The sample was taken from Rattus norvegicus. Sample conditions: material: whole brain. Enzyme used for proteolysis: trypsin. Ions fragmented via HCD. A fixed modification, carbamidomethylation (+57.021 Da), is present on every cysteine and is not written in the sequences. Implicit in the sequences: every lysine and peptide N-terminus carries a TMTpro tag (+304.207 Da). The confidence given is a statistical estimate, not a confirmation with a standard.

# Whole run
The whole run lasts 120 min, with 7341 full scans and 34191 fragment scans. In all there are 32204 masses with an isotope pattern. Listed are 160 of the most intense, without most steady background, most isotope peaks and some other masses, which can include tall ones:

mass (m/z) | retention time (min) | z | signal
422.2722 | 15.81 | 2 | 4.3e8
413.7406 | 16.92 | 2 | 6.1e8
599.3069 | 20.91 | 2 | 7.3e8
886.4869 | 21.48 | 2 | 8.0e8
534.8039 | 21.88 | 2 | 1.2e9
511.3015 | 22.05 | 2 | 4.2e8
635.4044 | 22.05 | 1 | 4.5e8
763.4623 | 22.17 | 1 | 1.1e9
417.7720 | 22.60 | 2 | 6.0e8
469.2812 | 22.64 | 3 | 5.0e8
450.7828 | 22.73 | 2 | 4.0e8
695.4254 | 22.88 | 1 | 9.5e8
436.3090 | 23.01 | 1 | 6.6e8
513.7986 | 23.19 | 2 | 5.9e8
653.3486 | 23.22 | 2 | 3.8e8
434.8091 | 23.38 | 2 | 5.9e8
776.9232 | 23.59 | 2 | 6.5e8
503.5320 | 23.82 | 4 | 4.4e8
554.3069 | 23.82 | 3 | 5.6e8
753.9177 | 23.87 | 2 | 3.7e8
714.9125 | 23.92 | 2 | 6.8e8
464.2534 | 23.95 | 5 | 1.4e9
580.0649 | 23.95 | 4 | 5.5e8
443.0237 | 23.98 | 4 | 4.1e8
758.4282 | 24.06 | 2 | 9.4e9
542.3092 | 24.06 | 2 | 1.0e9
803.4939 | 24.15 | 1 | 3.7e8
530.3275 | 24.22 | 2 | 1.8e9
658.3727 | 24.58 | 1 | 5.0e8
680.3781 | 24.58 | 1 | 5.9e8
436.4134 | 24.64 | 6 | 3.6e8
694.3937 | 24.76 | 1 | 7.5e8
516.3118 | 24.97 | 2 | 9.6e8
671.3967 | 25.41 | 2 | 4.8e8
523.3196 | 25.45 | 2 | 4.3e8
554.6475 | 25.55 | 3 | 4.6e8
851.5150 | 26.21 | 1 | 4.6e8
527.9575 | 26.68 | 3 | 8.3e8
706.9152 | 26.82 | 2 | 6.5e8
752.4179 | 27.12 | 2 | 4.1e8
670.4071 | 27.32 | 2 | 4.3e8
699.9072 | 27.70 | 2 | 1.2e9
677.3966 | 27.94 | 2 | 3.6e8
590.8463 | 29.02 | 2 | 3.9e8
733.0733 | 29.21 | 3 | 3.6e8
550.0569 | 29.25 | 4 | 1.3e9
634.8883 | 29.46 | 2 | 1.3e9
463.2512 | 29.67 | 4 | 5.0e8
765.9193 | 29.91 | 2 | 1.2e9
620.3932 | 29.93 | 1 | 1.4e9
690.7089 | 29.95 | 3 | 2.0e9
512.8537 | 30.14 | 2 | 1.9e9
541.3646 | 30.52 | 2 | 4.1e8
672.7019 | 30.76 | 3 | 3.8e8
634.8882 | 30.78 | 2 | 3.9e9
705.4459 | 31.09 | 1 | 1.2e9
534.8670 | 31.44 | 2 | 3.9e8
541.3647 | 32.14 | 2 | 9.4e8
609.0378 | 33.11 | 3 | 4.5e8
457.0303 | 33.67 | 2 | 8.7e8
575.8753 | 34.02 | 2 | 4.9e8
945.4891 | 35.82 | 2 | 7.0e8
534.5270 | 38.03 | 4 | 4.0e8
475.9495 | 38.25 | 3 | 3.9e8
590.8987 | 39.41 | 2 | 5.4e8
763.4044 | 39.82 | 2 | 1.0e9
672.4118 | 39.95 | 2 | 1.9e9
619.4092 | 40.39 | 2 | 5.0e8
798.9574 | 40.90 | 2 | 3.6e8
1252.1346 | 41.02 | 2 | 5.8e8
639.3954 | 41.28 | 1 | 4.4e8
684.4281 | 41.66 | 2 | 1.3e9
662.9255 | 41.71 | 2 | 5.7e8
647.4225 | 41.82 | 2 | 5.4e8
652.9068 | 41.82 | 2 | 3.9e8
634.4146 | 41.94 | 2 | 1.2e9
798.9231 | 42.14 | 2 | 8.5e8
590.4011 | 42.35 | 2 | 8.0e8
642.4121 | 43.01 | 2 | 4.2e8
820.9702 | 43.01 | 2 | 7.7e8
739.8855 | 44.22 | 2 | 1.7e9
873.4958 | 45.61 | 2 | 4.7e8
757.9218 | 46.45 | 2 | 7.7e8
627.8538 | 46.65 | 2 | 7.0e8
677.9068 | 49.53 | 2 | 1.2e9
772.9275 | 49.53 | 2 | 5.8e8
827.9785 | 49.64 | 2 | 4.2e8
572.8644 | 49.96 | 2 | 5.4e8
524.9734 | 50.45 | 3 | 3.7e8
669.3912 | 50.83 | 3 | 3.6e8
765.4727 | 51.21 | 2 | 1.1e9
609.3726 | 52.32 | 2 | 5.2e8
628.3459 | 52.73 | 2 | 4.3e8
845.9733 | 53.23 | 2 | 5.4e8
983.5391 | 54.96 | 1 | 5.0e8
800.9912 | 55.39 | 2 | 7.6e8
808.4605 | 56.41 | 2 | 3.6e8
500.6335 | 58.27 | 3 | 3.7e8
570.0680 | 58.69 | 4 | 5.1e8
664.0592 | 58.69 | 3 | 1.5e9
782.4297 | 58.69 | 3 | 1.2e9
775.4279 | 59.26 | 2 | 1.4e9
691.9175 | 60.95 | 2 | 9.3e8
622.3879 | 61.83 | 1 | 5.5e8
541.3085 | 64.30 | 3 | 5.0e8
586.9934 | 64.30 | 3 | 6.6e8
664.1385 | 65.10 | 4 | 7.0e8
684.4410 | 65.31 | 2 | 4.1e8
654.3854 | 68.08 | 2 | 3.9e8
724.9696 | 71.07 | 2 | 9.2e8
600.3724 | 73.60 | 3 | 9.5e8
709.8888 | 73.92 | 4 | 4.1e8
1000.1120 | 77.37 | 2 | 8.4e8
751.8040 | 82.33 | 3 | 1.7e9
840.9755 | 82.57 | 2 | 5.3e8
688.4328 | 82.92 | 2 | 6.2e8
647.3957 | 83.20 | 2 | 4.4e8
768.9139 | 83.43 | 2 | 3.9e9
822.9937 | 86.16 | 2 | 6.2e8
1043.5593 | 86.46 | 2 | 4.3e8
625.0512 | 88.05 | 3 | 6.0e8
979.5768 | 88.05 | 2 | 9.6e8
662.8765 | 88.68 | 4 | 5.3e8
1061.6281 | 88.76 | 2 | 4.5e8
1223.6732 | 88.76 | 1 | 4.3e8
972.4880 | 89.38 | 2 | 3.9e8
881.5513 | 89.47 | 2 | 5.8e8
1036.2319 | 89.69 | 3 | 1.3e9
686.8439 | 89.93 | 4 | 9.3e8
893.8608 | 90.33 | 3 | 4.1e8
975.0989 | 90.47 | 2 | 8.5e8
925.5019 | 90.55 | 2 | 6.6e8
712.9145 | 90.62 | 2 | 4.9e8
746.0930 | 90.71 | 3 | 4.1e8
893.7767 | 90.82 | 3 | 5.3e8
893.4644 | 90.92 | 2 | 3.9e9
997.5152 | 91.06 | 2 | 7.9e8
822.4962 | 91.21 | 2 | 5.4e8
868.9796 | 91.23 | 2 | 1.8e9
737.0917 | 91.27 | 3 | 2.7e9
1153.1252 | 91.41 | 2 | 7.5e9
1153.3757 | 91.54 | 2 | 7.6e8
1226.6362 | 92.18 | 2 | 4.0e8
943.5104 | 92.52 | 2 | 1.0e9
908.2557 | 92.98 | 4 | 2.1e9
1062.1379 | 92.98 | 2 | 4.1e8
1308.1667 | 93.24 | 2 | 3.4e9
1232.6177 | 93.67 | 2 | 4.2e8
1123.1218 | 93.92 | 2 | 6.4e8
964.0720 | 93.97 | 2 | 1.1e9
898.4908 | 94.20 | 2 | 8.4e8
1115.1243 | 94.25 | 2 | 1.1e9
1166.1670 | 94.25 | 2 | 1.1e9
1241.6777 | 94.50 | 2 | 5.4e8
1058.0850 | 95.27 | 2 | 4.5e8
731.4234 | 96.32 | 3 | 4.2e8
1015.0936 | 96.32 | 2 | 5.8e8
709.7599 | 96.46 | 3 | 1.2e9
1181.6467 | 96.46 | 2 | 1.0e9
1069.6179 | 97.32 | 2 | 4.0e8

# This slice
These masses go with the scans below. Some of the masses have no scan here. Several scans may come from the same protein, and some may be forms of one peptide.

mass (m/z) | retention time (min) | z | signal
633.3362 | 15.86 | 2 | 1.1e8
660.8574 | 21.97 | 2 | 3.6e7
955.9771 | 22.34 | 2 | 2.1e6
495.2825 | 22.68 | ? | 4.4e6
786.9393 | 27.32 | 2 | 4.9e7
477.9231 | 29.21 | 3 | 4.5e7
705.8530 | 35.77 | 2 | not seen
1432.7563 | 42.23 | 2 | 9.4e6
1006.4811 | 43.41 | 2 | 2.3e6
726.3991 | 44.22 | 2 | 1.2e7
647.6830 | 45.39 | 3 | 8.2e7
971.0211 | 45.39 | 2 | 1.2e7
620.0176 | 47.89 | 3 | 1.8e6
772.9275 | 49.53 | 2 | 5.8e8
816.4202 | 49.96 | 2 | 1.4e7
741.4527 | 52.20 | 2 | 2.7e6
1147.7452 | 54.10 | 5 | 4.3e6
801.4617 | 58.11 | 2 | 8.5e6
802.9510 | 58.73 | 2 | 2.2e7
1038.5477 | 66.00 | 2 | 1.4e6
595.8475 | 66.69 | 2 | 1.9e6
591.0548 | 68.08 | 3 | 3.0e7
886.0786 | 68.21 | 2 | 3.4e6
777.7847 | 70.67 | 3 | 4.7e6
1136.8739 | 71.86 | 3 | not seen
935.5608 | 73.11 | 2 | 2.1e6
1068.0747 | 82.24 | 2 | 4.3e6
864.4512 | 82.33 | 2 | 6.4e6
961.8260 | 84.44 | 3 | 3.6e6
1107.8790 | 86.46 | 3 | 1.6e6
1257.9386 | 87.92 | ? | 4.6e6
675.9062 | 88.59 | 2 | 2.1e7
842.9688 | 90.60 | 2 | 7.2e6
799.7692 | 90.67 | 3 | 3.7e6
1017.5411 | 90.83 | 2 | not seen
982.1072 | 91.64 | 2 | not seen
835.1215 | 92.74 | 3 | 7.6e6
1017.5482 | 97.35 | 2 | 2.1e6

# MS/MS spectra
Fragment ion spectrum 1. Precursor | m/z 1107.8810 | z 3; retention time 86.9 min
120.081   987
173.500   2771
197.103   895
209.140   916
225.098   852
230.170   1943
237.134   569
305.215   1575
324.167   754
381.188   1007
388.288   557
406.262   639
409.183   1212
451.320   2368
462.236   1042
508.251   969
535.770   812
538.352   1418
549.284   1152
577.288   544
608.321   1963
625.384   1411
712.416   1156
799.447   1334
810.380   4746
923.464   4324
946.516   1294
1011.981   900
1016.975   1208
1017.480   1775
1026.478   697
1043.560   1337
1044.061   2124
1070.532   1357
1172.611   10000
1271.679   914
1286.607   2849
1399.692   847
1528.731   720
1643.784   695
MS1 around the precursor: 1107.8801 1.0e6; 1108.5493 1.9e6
Best candidate: TSDSDIFTDIENPSSHVPEFSSSSK - 99%
Assigned peaks: {"120.081": "immonium F", "197.103": "internal-SH-CO", "209.140": "internal-HV-CO", "225.098": "internal-SH", "237.134": "internal-HV", "305.215": "intact tag", "324.167": "internal-SHV", "406.262": "b1", "409.183": "internal-PSSH", "451.320": "y1", "508.251": "internal-PSSHV", "538.352": "y2", "608.321": "b3", "625.384": "y3", "712.416": "y4", "799.447": "y5", "810.380": "b5", "923.464": "b6", "946.516": "y6", "1016.975": "b16-H2O++", "1017.480": "b16-H2O++ 13C", "1070.532": "b7", "1172.611": "y8", "1271.679": "y9", "1286.607": "b9", "1399.692": "b10", "1528.731": "b11"}

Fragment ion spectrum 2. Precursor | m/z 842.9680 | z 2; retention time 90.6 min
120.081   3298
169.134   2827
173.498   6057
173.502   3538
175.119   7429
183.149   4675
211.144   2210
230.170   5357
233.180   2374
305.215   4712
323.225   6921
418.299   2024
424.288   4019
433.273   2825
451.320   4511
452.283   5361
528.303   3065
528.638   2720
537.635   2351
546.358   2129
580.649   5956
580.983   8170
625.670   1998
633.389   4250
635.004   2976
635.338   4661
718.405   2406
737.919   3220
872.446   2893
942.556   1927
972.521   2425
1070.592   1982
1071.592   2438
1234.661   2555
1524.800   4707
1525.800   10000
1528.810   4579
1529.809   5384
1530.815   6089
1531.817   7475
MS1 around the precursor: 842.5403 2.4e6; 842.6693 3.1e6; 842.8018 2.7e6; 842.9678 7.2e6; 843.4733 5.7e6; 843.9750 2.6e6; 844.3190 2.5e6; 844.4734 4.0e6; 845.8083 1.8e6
Best candidate: FYEQVVQAIQR - 90%
Assigned peaks: {"120.081": "immonium F", "175.119": "y1", "305.215": "intact tag", "424.288": "a1", "452.283": "b1", "872.446": "b4", "1070.592": "b6", "1071.592": "b6 13C"}

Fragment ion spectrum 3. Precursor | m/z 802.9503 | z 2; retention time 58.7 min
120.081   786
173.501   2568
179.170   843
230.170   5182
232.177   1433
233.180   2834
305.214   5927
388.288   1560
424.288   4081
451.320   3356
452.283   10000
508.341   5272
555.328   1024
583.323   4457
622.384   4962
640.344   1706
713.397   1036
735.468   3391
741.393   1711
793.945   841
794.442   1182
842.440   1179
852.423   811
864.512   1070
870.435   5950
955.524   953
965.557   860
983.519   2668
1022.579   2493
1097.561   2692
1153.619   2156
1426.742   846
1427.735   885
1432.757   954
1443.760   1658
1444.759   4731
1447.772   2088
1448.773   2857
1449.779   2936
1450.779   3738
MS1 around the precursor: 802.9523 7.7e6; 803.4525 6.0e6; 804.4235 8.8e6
Best candidate: FMGTELNGK - 99%
Assigned peaks: {"120.081": "immonium F", "305.214": "intact tag", "424.288": "a1", "451.320": "y1", "452.283": "b1", "508.341": "y2", "555.328": "a2", "583.323": "b2", "622.384": "y3", "640.344": "b3", "713.397": "a4", "735.468": "y4", "741.393": "b4", "793.945": "p-H2O++", "794.442": "p-NH3++", "842.440": "a5", "852.423": "b5-H2O", "864.512": "y5", "870.435": "b5", "955.524": "a6", "965.557": "y6", "983.519": "b6", "1022.579": "y7", "1097.561": "b7", "1153.619": "y8"}

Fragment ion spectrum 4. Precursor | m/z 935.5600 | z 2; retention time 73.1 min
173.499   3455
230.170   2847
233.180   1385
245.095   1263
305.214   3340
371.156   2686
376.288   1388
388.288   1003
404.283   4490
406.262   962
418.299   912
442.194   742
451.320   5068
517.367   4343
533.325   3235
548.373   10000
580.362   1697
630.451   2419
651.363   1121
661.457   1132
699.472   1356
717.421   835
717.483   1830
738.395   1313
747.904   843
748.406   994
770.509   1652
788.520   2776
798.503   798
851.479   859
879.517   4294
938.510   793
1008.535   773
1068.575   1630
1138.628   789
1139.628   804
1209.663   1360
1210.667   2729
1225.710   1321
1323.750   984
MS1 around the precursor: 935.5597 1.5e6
Best candidate: TSSASLSSLALPK - 99%
Assigned peaks: {"305.214": "intact tag", "406.262": "b1", "451.320": "y1", "548.373": "y2", "651.363": "b4", "661.457": "y3", "738.395": "b5", "851.479": "b6", "938.510": "b7", "1138.628": "b9", "1139.628": "b9 13C", "1209.663": "b10"}

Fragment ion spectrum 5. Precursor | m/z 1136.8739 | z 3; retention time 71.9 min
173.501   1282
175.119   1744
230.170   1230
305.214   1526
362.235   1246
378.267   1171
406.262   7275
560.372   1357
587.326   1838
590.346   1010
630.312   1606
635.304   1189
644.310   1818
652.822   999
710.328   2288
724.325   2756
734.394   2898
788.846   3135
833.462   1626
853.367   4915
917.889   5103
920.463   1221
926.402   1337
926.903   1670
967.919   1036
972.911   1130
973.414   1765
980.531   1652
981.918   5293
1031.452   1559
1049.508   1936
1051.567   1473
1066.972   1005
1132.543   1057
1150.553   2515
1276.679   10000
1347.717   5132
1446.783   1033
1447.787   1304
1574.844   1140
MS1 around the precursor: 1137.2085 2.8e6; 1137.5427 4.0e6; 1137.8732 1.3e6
Best candidate: TPSGGSEETHCEEEQVAPQAFVFGQNLR - 99%
Assigned peaks: {"175.119": "y1", "305.214": "intact tag", "378.267": "a1", "406.262": "b1", "587.326": "y5", "590.346": "b3", "635.304": "b10-H2O++", "644.310": "b10++", "724.325": "b11++", "734.394": "y6", "788.846": "b12++", "833.462": "y7", "853.367": "b13++", "917.889": "b14++", "920.463": "b7", "972.911": "b15-H2O++", "973.414": "b15-NH3++", "980.531": "y8", "981.918": "b15++", "1031.452": "b16++", "1049.508": "b8", "1051.567": "y9", "1066.972": "b17++", "1132.543": "b9-H2O", "1150.553": "b9", "1276.679": "y11", "1347.717": "y12", "1446.783": "y13", "1447.787": "y13 13C", "1574.844": "y14"}

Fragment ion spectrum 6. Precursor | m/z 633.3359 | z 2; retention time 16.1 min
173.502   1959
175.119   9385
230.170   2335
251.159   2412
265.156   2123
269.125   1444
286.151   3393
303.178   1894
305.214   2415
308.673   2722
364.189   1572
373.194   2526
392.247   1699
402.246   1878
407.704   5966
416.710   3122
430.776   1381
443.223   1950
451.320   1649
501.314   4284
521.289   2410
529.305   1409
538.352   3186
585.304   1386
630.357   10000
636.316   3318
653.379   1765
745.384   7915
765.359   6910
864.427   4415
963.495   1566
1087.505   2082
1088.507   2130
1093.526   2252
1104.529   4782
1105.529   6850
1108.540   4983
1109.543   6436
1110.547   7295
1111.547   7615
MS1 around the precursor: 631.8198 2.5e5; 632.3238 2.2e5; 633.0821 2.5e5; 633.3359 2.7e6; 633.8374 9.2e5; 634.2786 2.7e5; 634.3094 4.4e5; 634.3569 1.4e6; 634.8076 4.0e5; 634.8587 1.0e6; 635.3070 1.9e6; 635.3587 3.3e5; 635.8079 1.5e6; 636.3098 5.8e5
Best candidate: TDDEVVQR - 99%
Assigned peaks: {"175.119": "y1", "251.159": "y4++", "286.151": "y2-NH3", "303.178": "y2", "305.214": "intact tag", "364.189": "y6-H2O++", "373.194": "y6++", "402.246": "y3", "501.314": "y4", "521.289": "b2", "630.357": "y5", "636.316": "b3", "745.384": "y6", "765.359": "b4", "864.427": "b5", "963.495": "b6"}

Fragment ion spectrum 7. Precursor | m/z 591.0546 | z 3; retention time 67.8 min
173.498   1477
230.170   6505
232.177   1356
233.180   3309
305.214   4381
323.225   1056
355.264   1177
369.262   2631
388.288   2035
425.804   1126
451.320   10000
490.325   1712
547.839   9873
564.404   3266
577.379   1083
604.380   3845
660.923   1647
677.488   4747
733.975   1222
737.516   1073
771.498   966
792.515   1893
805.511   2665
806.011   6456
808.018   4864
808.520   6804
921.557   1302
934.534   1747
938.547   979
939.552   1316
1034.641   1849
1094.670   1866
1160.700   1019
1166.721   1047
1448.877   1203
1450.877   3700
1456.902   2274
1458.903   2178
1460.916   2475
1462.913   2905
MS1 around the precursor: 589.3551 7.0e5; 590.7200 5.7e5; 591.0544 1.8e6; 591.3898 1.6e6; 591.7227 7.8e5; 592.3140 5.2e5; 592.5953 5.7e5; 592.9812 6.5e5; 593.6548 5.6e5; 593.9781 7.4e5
Best candidate: KIEDLIK - 80% / KIEDILK - 15%
Assigned peaks under the best match: {"305.214": "intact tag", "369.262": "b1++", "425.804": "b2++", "451.320": "y1", "490.325": "b3++", "547.839": "b4++", "564.404": "y2", "604.380": "b5++", "660.923": "b6++", "677.488": "y3", "737.516": "b1", "792.515": "y4", "921.557": "y5", "1034.641": "y6", "1094.670": "b4"}

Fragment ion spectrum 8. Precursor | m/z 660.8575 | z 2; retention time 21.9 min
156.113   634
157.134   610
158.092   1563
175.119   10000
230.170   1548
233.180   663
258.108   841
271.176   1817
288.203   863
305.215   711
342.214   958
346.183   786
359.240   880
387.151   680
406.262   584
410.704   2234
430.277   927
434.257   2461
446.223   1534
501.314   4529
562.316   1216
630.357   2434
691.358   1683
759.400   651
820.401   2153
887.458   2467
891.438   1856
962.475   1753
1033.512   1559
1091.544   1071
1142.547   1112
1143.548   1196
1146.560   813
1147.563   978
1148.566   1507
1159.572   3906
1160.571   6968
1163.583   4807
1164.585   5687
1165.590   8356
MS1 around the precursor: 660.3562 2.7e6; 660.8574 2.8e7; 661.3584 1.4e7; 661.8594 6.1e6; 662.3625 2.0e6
Best candidate: EQEEAAALR - 99%
Assigned peaks: {"158.092": "y1-NH3", "175.119": "y1", "258.108": "internal-QE", "271.176": "y2-NH3", "288.203": "y2", "305.215": "intact tag", "342.214": "y3-NH3", "359.240": "y3", "387.151": "internal-QEE", "406.262": "a1", "430.277": "y4", "434.257": "b1", "501.314": "y5", "562.316": "b2", "630.357": "y6", "691.358": "b3", "759.400": "y7", "820.401": "b4", "887.458": "y8", "891.438": "b5", "962.475": "b6", "1033.512": "b7"}

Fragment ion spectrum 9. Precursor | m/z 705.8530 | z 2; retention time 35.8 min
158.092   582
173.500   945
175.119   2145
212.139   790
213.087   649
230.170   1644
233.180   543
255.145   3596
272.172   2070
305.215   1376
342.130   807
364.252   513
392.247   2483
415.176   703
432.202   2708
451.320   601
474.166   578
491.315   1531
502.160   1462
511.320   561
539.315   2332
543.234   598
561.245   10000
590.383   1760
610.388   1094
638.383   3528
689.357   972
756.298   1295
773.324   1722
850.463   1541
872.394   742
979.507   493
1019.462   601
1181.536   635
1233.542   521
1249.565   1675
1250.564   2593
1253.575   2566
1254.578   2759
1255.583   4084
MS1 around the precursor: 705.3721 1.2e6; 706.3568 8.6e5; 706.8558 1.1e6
Best candidate: SFVPDECPR - 99%
Assigned peaks: {"158.092": "y1-NH3", "175.119": "y1", "213.087": "internal-PD", "255.145": "y2-NH3", "272.172": "y2", "305.215": "intact tag", "342.130": "internal-PDE", "364.252": "a1", "392.247": "b1", "415.176": "y3-NH3", "432.202": "y3", "502.160": "internal-PDEC", "511.320": "a2", "539.315": "b2", "543.234": "y4-H2O", "561.245": "y4", "610.388": "a3", "638.383": "b3", "756.298": "y6-NH3", "773.324": "y6", "850.463": "b5", "872.394": "y7", "979.507": "b6", "1019.462": "y8"}

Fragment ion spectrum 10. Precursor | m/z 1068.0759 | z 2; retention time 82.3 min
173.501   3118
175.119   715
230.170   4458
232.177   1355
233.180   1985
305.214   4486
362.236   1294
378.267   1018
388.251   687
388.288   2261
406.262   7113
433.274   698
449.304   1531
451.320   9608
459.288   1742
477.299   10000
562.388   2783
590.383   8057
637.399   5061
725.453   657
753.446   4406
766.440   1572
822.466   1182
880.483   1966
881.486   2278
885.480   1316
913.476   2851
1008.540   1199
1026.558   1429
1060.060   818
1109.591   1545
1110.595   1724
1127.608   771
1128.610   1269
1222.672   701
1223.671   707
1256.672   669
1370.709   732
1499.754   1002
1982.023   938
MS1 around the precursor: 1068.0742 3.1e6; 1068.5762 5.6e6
Best candidate: TAIYCLTQNEWK - 99%
Assigned peaks: {"305.214": "intact tag", "378.267": "a1", "406.262": "b1", "449.304": "a2", "451.320": "y1", "459.288": "b2-H2O", "477.299": "b2", "562.388": "a3", "590.383": "b3", "637.399": "y2", "725.453": "a4", "753.446": "b4", "766.440": "y3", "880.483": "y4", "885.480": "a5", "913.476": "b5", "1008.540": "y5", "1026.558": "b6", "1109.591": "y6", "1110.595": "y6 13C", "1127.608": "b7", "1222.672": "y7", "1223.671": "y7 13C"}

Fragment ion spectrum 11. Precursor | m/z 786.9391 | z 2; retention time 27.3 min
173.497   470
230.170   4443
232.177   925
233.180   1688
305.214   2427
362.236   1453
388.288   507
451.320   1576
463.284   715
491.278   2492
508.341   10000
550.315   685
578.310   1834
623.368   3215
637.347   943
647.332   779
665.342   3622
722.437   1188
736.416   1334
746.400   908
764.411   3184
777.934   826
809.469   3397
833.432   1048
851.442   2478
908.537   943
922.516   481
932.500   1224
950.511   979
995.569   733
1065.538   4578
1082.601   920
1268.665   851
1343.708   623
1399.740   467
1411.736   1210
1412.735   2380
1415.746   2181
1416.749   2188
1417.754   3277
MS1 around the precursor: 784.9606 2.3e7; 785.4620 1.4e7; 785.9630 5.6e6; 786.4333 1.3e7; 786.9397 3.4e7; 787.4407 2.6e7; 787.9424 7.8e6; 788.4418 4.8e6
Best candidate: GESSVSVDGK - 99%
Assigned peaks: {"305.214": "intact tag", "362.236": "b1", "451.320": "y1", "463.284": "a2", "491.278": "b2", "508.341": "y2", "550.315": "a3", "578.310": "b3", "623.368": "y3", "637.347": "a4", "647.332": "b4-H2O", "665.342": "b4", "722.437": "y4", "736.416": "a5", "746.400": "b5-H2O", "764.411": "b5", "777.934": "p-H2O++", "809.469": "y5", "833.432": "b6-H2O", "851.442": "b6", "908.537": "y6", "922.516": "a7", "932.500": "b7-H2O", "950.511": "b7", "995.569": "y7", "1065.538": "b8", "1082.601": "y8"}

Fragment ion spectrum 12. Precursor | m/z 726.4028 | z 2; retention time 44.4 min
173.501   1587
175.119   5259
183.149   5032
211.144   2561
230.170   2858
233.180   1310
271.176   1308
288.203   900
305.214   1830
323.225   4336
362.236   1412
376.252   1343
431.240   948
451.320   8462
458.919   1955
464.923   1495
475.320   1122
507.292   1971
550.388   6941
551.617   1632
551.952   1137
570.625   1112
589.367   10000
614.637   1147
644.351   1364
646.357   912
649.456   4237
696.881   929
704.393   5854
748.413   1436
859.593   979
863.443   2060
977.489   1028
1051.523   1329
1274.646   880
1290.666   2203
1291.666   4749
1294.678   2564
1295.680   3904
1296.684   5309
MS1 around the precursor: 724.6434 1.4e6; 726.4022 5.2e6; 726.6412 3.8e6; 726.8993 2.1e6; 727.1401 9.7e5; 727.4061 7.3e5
Best candidate: GLGTDDSTLIR - 99%
Assigned peaks: {"175.119": "y1", "271.176": "y2-NH3", "288.203": "y2", "305.214": "intact tag", "362.236": "b1", "475.320": "b2", "589.367": "y5", "704.393": "y6", "748.413": "b5", "863.443": "b6", "977.489": "y9", "1051.523": "b8"}

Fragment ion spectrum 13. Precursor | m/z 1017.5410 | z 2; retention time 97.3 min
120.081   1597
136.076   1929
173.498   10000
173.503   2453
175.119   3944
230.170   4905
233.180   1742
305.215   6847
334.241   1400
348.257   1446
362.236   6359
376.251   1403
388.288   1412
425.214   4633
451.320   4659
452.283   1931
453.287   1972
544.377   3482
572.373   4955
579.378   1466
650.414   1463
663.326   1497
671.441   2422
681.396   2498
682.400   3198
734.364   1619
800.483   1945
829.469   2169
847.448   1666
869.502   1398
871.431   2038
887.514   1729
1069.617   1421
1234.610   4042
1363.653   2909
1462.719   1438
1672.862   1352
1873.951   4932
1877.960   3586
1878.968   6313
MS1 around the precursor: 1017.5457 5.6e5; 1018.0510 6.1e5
Best candidate: GPIVESYIGFIESYR - 90%
Assigned peaks: {"120.081": "immonium F", "136.076": "immonium Y", "175.119": "y1", "305.215": "intact tag", "334.241": "a1", "362.236": "b1", "425.214": "y3", "544.377": "a3", "572.373": "b3", "671.441": "b4", "800.483": "b5", "869.502": "b6-H2O", "871.431": "y7", "887.514": "b6", "1234.610": "y10", "1363.653": "y11", "1462.719": "y12", "1672.862": "y14"}

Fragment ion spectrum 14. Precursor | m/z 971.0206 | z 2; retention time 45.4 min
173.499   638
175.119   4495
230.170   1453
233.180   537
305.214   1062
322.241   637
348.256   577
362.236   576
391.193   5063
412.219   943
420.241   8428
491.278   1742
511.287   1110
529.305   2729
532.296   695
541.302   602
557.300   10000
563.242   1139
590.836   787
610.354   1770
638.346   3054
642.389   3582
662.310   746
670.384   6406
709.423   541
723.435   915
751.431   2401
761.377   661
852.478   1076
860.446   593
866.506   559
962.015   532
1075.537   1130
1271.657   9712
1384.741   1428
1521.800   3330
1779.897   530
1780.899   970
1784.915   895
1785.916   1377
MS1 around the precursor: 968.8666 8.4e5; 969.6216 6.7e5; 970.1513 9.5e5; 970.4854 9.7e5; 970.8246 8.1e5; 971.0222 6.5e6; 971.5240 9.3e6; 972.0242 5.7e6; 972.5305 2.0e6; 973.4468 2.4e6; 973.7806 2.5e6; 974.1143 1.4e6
Best candidate: DHLPVSQVVVGDTDR - 99%
Assigned peaks: {"175.119": "y1", "305.214": "intact tag", "391.193": "y3", "412.219": "internal-PVSQ", "420.241": "b1", "511.287": "internal-PVSQV", "529.305": "a2", "532.296": "b7-H2O++", "541.302": "b7++", "557.300": "b2", "563.242": "y5", "590.836": "b8++", "610.354": "internal-PVSQVV", "642.389": "a3", "662.310": "y6", "670.384": "b3", "761.377": "y7", "860.446": "y8", "866.506": "b5", "962.015": "p-H2O++", "1075.537": "y10", "1271.657": "y12", "1384.741": "y13", "1521.800": "y14"}

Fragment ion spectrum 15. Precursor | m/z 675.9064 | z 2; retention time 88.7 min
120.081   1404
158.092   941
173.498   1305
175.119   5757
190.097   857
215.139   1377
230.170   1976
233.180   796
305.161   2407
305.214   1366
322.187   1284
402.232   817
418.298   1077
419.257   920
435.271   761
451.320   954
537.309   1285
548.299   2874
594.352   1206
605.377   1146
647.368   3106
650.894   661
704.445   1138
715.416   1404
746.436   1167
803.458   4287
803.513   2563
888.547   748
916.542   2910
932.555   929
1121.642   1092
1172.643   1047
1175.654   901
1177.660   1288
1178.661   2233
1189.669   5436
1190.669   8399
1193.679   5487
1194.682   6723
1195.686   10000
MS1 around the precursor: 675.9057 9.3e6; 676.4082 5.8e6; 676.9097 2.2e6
Best candidate: NEVVGLIFR - 99%
Assigned peaks: {"120.081": "immonium F", "158.092": "y1-NH3", "175.119": "y1", "305.161": "y2-NH3", "305.214": "intact tag", "322.187": "y2", "419.257": "b1", "435.271": "y3", "548.299": "b2", "605.377": "y5", "647.368": "b3", "704.445": "y6", "746.436": "b4", "803.458": "b5", "803.513": "y7", "888.547": "a6", "916.542": "b6", "932.555": "y8"}

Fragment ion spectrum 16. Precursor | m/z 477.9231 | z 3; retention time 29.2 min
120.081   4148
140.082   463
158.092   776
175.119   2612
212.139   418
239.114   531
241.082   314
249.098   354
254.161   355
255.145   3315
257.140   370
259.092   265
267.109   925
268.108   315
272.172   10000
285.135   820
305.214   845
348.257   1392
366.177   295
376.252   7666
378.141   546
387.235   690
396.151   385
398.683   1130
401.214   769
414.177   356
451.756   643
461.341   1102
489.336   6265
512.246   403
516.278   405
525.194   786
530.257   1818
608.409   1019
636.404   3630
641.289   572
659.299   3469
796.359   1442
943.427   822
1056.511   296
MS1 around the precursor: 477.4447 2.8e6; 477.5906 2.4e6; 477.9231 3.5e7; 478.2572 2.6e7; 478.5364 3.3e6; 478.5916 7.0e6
Best candidate: AIFHEEEPR - 99%
Assigned peaks: {"120.081": "immonium F", "158.092": "y1-NH3", "175.119": "y1", "239.114": "internal-HE-CO", "241.082": "internal-EE-H2O", "249.098": "internal-HE-H2O", "254.161": "y2-H2O", "255.145": "y2-NH3", "257.140": "internal-FH-CO", "259.092": "internal-EE", "267.109": "internal-HE", "272.172": "y2", "285.135": "internal-FH", "305.214": "intact tag", "348.257": "a1", "376.252": "b1", "378.141": "internal-HEE-H2O", "387.235": "b4++", "396.151": "internal-HEE", "398.683": "y6++", "401.214": "y3", "414.177": "internal-FHE", "451.756": "b5++", "461.341": "a2", "489.336": "b2", "512.246": "y4-H2O", "516.278": "b6++", "525.194": "internal-HEEE", "530.257": "y4", "608.409": "a3", "636.404": "b3", "641.289": "y5-H2O", "659.299": "y5", "796.359": "y6", "943.427": "y7", "1056.511": "y8"}

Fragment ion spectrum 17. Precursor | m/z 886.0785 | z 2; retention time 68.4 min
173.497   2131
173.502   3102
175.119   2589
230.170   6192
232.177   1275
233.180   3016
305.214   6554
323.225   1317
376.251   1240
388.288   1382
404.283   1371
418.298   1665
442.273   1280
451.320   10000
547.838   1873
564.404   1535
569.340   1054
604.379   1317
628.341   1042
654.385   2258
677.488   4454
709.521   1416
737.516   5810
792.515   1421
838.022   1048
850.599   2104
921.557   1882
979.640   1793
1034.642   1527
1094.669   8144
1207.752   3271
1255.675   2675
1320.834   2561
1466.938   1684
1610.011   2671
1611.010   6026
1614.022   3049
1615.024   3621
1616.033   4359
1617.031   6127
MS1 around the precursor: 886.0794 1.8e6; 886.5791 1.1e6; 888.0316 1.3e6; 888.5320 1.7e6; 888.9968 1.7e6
Best candidate: KIEDLIK - 80% / KIEDILK - 15%
Assigned peaks under the best match: {"305.214": "intact tag", "451.320": "y1", "547.838": "b4++", "564.404": "y2", "604.379": "b5++", "677.488": "y3", "709.521": "a1", "737.516": "b1", "792.515": "y4", "850.599": "b2", "921.557": "y5", "979.640": "b3", "1034.642": "y6", "1094.669": "b4", "1207.752": "b5", "1320.834": "b6"}

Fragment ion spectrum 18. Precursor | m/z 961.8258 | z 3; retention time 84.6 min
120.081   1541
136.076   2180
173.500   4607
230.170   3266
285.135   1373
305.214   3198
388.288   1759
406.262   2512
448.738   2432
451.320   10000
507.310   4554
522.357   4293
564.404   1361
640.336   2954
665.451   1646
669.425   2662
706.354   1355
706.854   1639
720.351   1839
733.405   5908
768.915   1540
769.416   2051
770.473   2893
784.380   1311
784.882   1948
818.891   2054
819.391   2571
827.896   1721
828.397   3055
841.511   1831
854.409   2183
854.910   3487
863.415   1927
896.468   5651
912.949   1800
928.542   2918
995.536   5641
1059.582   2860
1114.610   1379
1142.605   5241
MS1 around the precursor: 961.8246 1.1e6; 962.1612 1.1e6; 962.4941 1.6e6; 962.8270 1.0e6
Best candidate: TTPEYVFHCQSAVMSATFAK - 99%
Assigned peaks: {"120.081": "immonium F", "136.076": "immonium Y", "285.135": "internal-FH", "305.214": "intact tag", "406.262": "b1", "451.320": "y1", "507.310": "b2", "522.357": "y2", "640.336": "b8++", "669.425": "y3", "720.351": "b9++", "733.405": "b4", "770.473": "y4", "784.380": "b10++", "784.882": "b10++ 13C", "818.891": "b11-H2O++", "819.391": "b11-H2O++ 13C", "827.896": "b11++", "828.397": "b11++ 13C", "841.511": "y5", "854.409": "b12-H2O++", "854.910": "b12-H2O++ 13C", "863.415": "b12++", "896.468": "b5", "912.949": "b13++", "928.542": "y6", "995.536": "b6", "1059.582": "y7", "1114.610": "a7", "1142.605": "b7"}

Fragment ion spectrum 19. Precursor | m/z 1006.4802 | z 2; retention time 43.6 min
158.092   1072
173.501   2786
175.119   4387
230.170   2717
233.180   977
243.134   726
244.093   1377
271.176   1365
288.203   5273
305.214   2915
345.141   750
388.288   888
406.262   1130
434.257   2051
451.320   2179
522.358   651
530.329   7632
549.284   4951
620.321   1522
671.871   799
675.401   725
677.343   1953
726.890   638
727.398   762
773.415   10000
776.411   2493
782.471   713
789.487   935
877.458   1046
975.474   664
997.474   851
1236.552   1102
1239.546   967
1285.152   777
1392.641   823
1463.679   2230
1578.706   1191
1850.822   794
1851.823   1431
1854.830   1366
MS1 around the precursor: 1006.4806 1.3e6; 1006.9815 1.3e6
Best candidate: EDAGVTCSDGADLELR - 99%
Assigned peaks: {"158.092": "y1-NH3", "175.119": "y1", "243.134": "internal-LE", "244.093": "internal-DAG", "271.176": "y2-NH3", "288.203": "y2", "305.214": "intact tag", "406.262": "a1", "434.257": "b1", "530.329": "y4", "549.284": "b2", "620.321": "b3", "677.343": "b4", "773.415": "y7", "776.411": "b5", "877.458": "b6", "975.474": "y9", "997.474": "p-H2O++", "1236.552": "y11", "1239.546": "b9", "1392.641": "y13", "1463.679": "y14", "1578.706": "y15"}

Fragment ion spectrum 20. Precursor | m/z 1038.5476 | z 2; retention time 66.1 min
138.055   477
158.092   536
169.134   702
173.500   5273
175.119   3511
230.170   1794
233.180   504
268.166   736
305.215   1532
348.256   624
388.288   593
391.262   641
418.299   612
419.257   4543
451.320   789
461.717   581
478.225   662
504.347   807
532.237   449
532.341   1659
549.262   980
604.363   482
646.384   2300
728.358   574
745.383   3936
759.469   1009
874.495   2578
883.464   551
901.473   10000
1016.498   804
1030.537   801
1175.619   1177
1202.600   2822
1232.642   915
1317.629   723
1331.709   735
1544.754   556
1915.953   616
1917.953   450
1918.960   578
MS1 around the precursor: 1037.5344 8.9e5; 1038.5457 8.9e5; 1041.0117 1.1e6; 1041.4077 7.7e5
Best candidate: NINLDSVDGVPVASTDR - 99%
Assigned peaks: {"158.092": "y1-NH3", "175.119": "y1", "268.166": "internal-PVA", "305.215": "intact tag", "391.262": "a1", "419.257": "b1", "478.225": "y4", "504.347": "a2", "532.237": "y5-NH3", "532.341": "b2", "549.262": "y5", "646.384": "b3", "728.358": "y7-NH3", "745.383": "y7", "759.469": "b4", "874.495": "b5", "883.464": "y9-H2O", "901.473": "y9", "1016.498": "y10", "1175.619": "b8", "1202.600": "y12", "1232.642": "b9", "1317.629": "y13", "1331.709": "b10", "1544.754": "y15"}

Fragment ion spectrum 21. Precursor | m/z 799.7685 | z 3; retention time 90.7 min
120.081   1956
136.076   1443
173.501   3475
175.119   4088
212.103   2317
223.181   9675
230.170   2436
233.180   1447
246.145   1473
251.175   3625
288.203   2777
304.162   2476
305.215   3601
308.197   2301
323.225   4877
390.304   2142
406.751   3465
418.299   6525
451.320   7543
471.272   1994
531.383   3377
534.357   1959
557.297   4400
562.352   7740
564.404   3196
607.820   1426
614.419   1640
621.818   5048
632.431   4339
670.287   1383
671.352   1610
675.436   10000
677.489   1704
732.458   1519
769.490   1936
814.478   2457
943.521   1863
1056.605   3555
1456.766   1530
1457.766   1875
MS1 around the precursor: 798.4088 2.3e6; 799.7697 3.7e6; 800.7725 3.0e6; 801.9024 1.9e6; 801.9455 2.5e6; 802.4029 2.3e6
Best candidate: SGLLHEGDEVLEINGIEIR - 99%
Assigned peaks: {"175.119": "y1", "288.203": "y2", "305.215": "intact tag", "406.751": "b5++", "471.272": "b6++", "534.357": "a3", "557.297": "b8++", "562.352": "b3", "621.818": "b9++", "671.352": "b10++", "675.436": "b4", "814.478": "y7", "943.521": "y8", "1056.605": "y9", "1456.766": "y13", "1457.766": "y13 13C"}

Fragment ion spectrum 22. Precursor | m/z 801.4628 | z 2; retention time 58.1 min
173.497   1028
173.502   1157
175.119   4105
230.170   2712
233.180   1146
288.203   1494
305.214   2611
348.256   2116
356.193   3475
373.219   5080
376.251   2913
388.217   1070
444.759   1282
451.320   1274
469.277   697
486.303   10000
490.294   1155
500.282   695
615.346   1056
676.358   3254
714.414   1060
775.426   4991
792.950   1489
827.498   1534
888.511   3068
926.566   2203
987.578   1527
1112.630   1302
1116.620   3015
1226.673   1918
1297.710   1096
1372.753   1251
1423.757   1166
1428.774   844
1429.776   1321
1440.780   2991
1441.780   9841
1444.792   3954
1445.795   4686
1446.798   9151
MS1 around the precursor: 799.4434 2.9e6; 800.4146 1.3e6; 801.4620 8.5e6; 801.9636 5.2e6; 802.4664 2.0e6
Best candidate: ANGEVIVEIPTR - 99%
Assigned peaks: {"175.119": "y1", "305.214": "intact tag", "348.256": "a1", "356.193": "y3-NH3", "373.219": "y3", "376.251": "b1", "469.277": "y4-NH3", "486.303": "y4", "490.294": "b2", "615.346": "y5", "676.358": "b4", "714.414": "y6", "775.426": "b5", "792.950": "p-NH3++", "827.498": "y7", "888.511": "b6", "926.566": "y8", "987.578": "b7", "1112.630": "y10", "1116.620": "b8", "1226.673": "y11"}

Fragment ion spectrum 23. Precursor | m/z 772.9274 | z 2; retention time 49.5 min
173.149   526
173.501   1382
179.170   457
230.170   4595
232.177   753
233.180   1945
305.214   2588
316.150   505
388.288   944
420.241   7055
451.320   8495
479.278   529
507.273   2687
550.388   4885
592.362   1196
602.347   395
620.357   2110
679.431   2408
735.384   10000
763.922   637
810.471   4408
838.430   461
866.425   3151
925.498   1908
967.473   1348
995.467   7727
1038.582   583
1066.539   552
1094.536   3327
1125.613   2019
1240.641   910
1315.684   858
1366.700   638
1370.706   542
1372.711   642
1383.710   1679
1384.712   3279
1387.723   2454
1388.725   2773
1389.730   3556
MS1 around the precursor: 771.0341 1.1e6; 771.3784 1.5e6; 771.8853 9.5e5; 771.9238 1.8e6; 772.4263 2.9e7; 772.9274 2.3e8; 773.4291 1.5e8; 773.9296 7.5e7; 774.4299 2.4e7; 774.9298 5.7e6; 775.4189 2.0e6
Best candidate: DSLDMEVK - 99%
Assigned peaks: {"305.214": "intact tag", "316.150": "internal-SLD", "420.241": "b1", "451.320": "y1", "479.278": "a2", "507.273": "b2", "550.388": "y2", "592.362": "a3", "602.347": "b3-H2O", "620.357": "b3", "679.431": "y3", "735.384": "b4", "763.922": "p-H2O++", "810.471": "y4", "838.430": "a5", "866.425": "b5", "925.498": "y5", "967.473": "a6", "995.467": "b6", "1038.582": "y6", "1066.539": "a7", "1094.536": "b7", "1125.613": "y7"}

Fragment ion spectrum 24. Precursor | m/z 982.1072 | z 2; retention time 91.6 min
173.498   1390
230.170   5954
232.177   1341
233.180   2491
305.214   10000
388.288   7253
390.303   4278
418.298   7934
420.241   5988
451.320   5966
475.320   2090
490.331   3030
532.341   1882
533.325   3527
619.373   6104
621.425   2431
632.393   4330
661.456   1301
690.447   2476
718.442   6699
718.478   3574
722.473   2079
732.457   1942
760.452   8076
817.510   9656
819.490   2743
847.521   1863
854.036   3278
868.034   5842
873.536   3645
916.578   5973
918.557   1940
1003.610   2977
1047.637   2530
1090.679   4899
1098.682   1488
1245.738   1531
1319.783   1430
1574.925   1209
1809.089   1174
Best candidate: LGGSVVVSLEGKPL - 99%
Assigned peaks: {"305.214": "intact tag", "390.303": "a1", "418.298": "b1", "475.320": "b2", "490.331": "internal-GK", "532.341": "b3", "619.373": "b4", "661.456": "y3", "690.447": "a5", "718.442": "b5", "718.478": "y4", "732.457": "internal-LEGK", "817.510": "b6", "847.521": "y5", "868.034": "b12++", "916.578": "b7", "1003.610": "b8", "1047.637": "y7", "1098.682": "b9-H2O", "1245.738": "b10"}

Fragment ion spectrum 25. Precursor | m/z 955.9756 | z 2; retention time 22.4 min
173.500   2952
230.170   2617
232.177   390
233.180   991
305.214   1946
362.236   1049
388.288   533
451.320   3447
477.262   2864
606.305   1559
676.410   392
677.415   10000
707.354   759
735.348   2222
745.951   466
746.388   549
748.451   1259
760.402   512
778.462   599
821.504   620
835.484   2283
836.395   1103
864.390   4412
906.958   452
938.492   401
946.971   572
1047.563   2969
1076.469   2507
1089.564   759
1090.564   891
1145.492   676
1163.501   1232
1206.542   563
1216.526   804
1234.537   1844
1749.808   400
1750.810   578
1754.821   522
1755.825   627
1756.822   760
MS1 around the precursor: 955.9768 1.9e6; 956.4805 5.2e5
Best candidate: GDEEEPDSAPEK - 99%
Assigned peaks: {"305.214": "intact tag", "362.236": "b1", "451.320": "y1", "477.262": "b2", "606.305": "b3", "677.415": "y3", "707.354": "a4", "735.348": "b4", "748.451": "y4", "835.484": "y5", "836.395": "a5", "864.390": "b5", "946.971": "p-H2O++", "1047.563": "y7", "1076.469": "b7", "1145.492": "b8-H2O", "1163.501": "b8", "1206.542": "a9", "1216.526": "b9-H2O", "1234.537": "b9"}

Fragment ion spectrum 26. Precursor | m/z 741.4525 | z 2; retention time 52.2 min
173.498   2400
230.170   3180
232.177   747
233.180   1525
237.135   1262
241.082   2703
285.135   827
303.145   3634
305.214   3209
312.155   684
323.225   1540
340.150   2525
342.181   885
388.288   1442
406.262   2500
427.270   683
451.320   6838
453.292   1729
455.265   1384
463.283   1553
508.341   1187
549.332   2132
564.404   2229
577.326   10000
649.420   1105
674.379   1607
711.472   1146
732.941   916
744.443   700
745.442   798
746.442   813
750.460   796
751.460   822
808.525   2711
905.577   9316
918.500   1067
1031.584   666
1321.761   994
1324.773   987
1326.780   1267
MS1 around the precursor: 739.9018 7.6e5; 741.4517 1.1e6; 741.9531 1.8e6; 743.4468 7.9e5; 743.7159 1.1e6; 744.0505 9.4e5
Best candidate: TGNPPFIK - 99%
Assigned peaks: {"305.214": "intact tag", "342.181": "internal-PPF", "406.262": "b1", "451.320": "y1", "453.292": "y5++", "455.265": "internal-PPFI", "463.283": "b2", "549.332": "a3", "564.404": "y2", "577.326": "b3", "674.379": "b4", "711.472": "y3", "732.941": "p-NH3++", "808.525": "y4", "905.577": "y5", "918.500": "b6", "1031.584": "b7"}

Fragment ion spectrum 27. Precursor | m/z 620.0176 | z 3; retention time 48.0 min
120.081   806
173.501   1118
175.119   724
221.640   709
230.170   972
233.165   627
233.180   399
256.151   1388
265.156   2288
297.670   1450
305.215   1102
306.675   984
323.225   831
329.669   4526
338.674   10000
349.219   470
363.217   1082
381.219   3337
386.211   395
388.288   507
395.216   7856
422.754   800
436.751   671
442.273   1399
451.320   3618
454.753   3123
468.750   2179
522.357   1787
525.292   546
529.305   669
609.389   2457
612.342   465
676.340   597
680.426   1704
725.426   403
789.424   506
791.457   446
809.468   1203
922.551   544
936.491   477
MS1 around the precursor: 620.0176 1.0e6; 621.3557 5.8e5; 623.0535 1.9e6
Best candidate: HSM[+15.9949]LFIEASAK - 99%
Assigned peaks: {"120.081": "immonium F", "221.640": "b1++", "256.151": "b2-H2O++", "265.156": "b2++", "305.215": "intact tag", "329.669": "b3-H2O++", "338.674": "b3++", "386.211": "b4-H2O++", "395.216": "b4++", "442.273": "b1", "451.320": "y1", "468.750": "b5++", "522.357": "y2", "525.292": "b6++", "529.305": "b2", "609.389": "y3", "612.342": "b3-CH4SO", "676.340": "b3", "680.426": "y4", "725.426": "b4-CH4SO", "789.424": "b4", "791.457": "y5-H2O", "809.468": "y5", "922.551": "y6", "936.491": "b5"}

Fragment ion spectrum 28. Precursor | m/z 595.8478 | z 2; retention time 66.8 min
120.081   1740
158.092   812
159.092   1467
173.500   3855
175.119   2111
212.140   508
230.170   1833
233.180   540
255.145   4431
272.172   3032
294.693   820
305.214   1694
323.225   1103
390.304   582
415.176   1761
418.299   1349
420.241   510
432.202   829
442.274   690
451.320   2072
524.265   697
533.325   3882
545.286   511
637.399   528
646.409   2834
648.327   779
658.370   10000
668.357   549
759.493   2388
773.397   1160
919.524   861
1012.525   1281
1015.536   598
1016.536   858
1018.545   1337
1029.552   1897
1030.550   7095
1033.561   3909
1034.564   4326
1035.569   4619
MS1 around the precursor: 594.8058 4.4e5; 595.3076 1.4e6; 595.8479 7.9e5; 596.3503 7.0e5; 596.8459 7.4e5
Best candidate: LDIICPR - 50% / LDLLCPR - 50%
Assigned peaks under the best match: {"158.092": "y1-NH3", "175.119": "y1", "255.145": "y2-NH3", "272.172": "y2", "305.214": "intact tag", "390.304": "a1", "415.176": "y3-NH3", "418.299": "b1", "432.202": "y3", "533.325": "b2", "545.286": "y4", "646.409": "b3", "658.370": "y5", "759.493": "b4", "773.397": "y6", "919.524": "b5"}

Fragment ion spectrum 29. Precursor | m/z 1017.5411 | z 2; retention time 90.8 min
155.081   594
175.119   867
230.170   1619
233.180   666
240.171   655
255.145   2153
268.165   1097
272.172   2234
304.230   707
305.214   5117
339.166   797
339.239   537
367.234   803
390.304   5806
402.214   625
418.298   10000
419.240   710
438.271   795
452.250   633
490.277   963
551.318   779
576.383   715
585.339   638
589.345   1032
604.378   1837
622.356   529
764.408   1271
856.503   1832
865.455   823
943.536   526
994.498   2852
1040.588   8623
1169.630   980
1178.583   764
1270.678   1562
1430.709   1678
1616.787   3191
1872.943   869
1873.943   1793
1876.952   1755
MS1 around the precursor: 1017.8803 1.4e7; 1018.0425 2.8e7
Best candidate: IWCTEPSPGIVAFPR - 99%
Assigned peaks: {"155.081": "internal-PG", "175.119": "y1", "255.145": "y2-NH3", "268.165": "internal-PGI", "272.172": "y2", "305.214": "intact tag", "339.166": "internal-PSPG", "367.234": "internal-PGIV", "390.304": "a1", "402.214": "y3-NH3", "418.298": "b1", "419.240": "y3", "438.271": "internal-PGIVA", "452.250": "internal-PSPGI", "490.277": "y4", "551.318": "internal-PSPGIV", "576.383": "a2", "585.339": "internal-PGIVAF", "589.345": "y5", "604.378": "b2", "764.408": "b3", "856.503": "y8", "865.455": "b4", "943.536": "y9", "994.498": "b5", "1040.588": "y10", "1169.630": "y11", "1178.583": "b7", "1270.678": "y12", "1430.709": "y13", "1616.787": "y14"}

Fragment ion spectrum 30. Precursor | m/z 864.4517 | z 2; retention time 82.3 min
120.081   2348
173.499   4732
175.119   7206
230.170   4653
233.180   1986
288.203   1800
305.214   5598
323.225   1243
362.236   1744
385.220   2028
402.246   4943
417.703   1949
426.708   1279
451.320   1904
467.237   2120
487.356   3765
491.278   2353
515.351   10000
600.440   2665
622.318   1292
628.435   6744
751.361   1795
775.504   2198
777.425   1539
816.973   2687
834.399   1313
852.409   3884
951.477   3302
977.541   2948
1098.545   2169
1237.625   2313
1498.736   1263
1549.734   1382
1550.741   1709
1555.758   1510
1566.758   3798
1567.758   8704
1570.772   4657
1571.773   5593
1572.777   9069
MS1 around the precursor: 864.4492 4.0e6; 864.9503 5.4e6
Best candidate: GEMETVFVENLR - 99%
Assigned peaks: {"120.081": "immonium F", "175.119": "y1", "288.203": "y2", "305.214": "intact tag", "362.236": "b1", "385.220": "y3-NH3", "402.246": "y3", "491.278": "b2", "622.318": "b3", "751.361": "b4", "777.425": "y6", "834.399": "b5-H2O", "852.409": "b5", "951.477": "b6", "977.541": "y8", "1098.545": "b7", "1237.625": "y10"}

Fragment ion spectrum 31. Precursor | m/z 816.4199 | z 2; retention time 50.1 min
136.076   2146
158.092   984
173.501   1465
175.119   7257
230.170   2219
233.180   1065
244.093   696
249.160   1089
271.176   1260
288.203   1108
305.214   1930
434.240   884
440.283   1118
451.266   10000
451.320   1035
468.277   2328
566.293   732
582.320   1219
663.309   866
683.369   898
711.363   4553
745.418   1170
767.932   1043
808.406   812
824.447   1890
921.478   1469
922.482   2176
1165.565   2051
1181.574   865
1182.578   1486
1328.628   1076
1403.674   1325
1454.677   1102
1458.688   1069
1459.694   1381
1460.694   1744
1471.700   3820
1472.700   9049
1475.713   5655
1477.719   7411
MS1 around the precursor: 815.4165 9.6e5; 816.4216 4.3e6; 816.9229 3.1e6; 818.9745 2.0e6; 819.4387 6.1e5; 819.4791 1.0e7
Best candidate: YNEIQNDYLR - 99%
Assigned peaks: {"136.076": "immonium Y", "158.092": "y1-NH3", "175.119": "y1", "244.093": "internal-NE", "271.176": "y2-NH3", "288.203": "y2", "305.214": "intact tag", "434.240": "y3-NH3", "440.283": "a1", "451.266": "y3", "468.277": "b1", "566.293": "y4", "582.320": "b2", "663.309": "y5-NH3", "683.369": "a3", "711.363": "b3", "824.447": "b4", "921.478": "y7", "1181.574": "b7"}

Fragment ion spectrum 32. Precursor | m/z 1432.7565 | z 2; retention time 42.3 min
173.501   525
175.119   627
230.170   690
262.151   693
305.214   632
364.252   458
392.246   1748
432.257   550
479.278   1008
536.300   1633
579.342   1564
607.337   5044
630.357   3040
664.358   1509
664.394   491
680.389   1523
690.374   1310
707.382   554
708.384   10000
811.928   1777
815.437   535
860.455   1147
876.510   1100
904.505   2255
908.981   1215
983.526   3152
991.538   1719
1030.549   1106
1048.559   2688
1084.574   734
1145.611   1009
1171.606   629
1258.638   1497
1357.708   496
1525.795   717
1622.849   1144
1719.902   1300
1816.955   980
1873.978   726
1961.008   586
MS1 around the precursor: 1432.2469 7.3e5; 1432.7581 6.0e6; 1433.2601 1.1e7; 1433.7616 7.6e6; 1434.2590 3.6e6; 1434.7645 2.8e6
Best candidate: SSGATPVSGPPPPAVSSTPAGQPTAVSR - 99%
Assigned peaks: {"175.119": "y1", "262.151": "y2", "305.214": "intact tag", "364.252": "a1", "392.246": "b1", "432.257": "y4", "479.278": "b2", "536.300": "b3", "579.342": "a4", "607.337": "b4", "630.357": "y6", "680.389": "a5", "690.374": "b5-H2O", "708.384": "b5", "811.928": "y17++", "815.437": "y8", "860.455": "y18++", "876.510": "a7", "904.505": "b7", "908.981": "y19++", "983.526": "y10", "991.538": "b8", "1030.549": "y22++", "1048.559": "b9", "1084.574": "y11", "1145.611": "b10", "1171.606": "y12", "1258.638": "y13", "1357.708": "y14", "1525.795": "y16", "1622.849": "y17", "1719.902": "y18", "1816.955": "y19", "1873.978": "y20", "1961.008": "y21"}

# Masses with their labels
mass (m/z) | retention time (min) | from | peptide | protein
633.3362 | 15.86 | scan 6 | TDDEVVQR | Hsp90b1
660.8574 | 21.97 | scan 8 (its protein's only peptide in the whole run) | EQEEAAALR | Exoc8 (rests on one peptide)
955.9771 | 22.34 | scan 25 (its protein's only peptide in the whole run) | GDEEEPDSAPEK | Pawr (rests on one peptide)
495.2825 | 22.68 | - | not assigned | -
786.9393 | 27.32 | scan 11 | GESSVSVDGK | Ap3d1
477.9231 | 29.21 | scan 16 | AIFHEEEPR | Ap3d1
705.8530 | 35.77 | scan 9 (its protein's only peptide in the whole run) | SFVPDECPR | Fkbp9 (rests on one peptide)
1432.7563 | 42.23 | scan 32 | SSGATPVSGPPPPAVSSTPAGQPTAVSR | Srcin1
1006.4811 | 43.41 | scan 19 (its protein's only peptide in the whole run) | EDAGVTCSDGADLELR | Cd163 (rests on one peptide)
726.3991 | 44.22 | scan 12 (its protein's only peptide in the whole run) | GLGTDDSTLIR | Anxa4 (rests on one peptide)
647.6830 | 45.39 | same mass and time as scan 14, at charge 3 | DHLPVSQVVVGDTDR | Cntnap2
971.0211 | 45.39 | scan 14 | DHLPVSQVVVGDTDR | Cntnap2
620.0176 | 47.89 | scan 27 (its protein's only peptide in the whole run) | HSM[+15.9949]LFIEASAK | Rab18 (rests on one peptide)
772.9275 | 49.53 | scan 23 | DSLDMEVK | Sh3gl2
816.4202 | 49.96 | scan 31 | YNEIQNDYLR | Plcb1
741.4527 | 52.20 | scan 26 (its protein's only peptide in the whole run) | TGNPPFIK | Jak2 (rests on one peptide)
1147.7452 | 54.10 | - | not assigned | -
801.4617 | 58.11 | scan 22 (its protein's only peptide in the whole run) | ANGEVIVEIPTR | Pcsk1 (rests on one peptide)
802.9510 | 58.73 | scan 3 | FMGTELNGK | Phgdh
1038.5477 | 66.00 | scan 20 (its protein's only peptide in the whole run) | NINLDSVDGVPVASTDR | Cntf (rests on one peptide)
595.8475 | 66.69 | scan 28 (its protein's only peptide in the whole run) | LDIICPR (I or L uncertain) | Efnb1 (rests on one peptide)
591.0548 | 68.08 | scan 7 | KIEDLIK (I or L uncertain) | Dctn3
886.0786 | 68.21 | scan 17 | KIEDLIK (I or L uncertain) | Dctn3
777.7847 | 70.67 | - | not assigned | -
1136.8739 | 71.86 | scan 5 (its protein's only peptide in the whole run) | TPSGGSEETHCEEEQVAPQAFVFGQNLR | Ranbp3 (rests on one peptide)
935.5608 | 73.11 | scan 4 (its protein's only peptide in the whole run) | TSSASLSSLALPK | Treacher Collins Franceschetti syndrome 1, homolog (Predicted), isoform CRA_a (A6IXE0) (rests on one peptide)
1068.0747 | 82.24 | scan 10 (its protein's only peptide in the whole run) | TAIYCLTQNEWK | Dcun1d2 (rests on one peptide)
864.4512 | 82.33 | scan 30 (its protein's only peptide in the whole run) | GEMETVFVENLR | Hyi (rests on one peptide)
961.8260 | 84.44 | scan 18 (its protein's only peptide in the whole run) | TTPEYVFHCQSAVMSATFAK | Dync1i2 (rests on one peptide)
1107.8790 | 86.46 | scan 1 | TSDSDIFTDIENPSSHVPEFSSSSK | Fga
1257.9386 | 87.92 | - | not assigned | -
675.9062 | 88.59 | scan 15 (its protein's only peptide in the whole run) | NEVVGLIFR | Atad1 (rests on one peptide)
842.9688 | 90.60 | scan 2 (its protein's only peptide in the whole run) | FYEQVVQAIQR | Pelo (rests on one peptide)
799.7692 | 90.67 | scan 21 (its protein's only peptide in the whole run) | SGLLHEGDEVLEINGIEIR | Pals1 (rests on one peptide)
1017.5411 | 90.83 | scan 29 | IWCTEPSPGIVAFPR | Ntrk2
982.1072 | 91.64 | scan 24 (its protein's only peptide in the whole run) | LGGSVVVSLEGKPL | Cfl2 (rests on one peptide)
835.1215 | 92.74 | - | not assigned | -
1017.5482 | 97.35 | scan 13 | GPIVESYIGFIESYR | Dpp3

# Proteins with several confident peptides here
- Scans 11 and 16: 2 peptides of AP-3 complex subunit delta-1 (Ap3d1, F7F0K5). These scans cover residues 643-651 and 1174-1183 of its 1204 residues.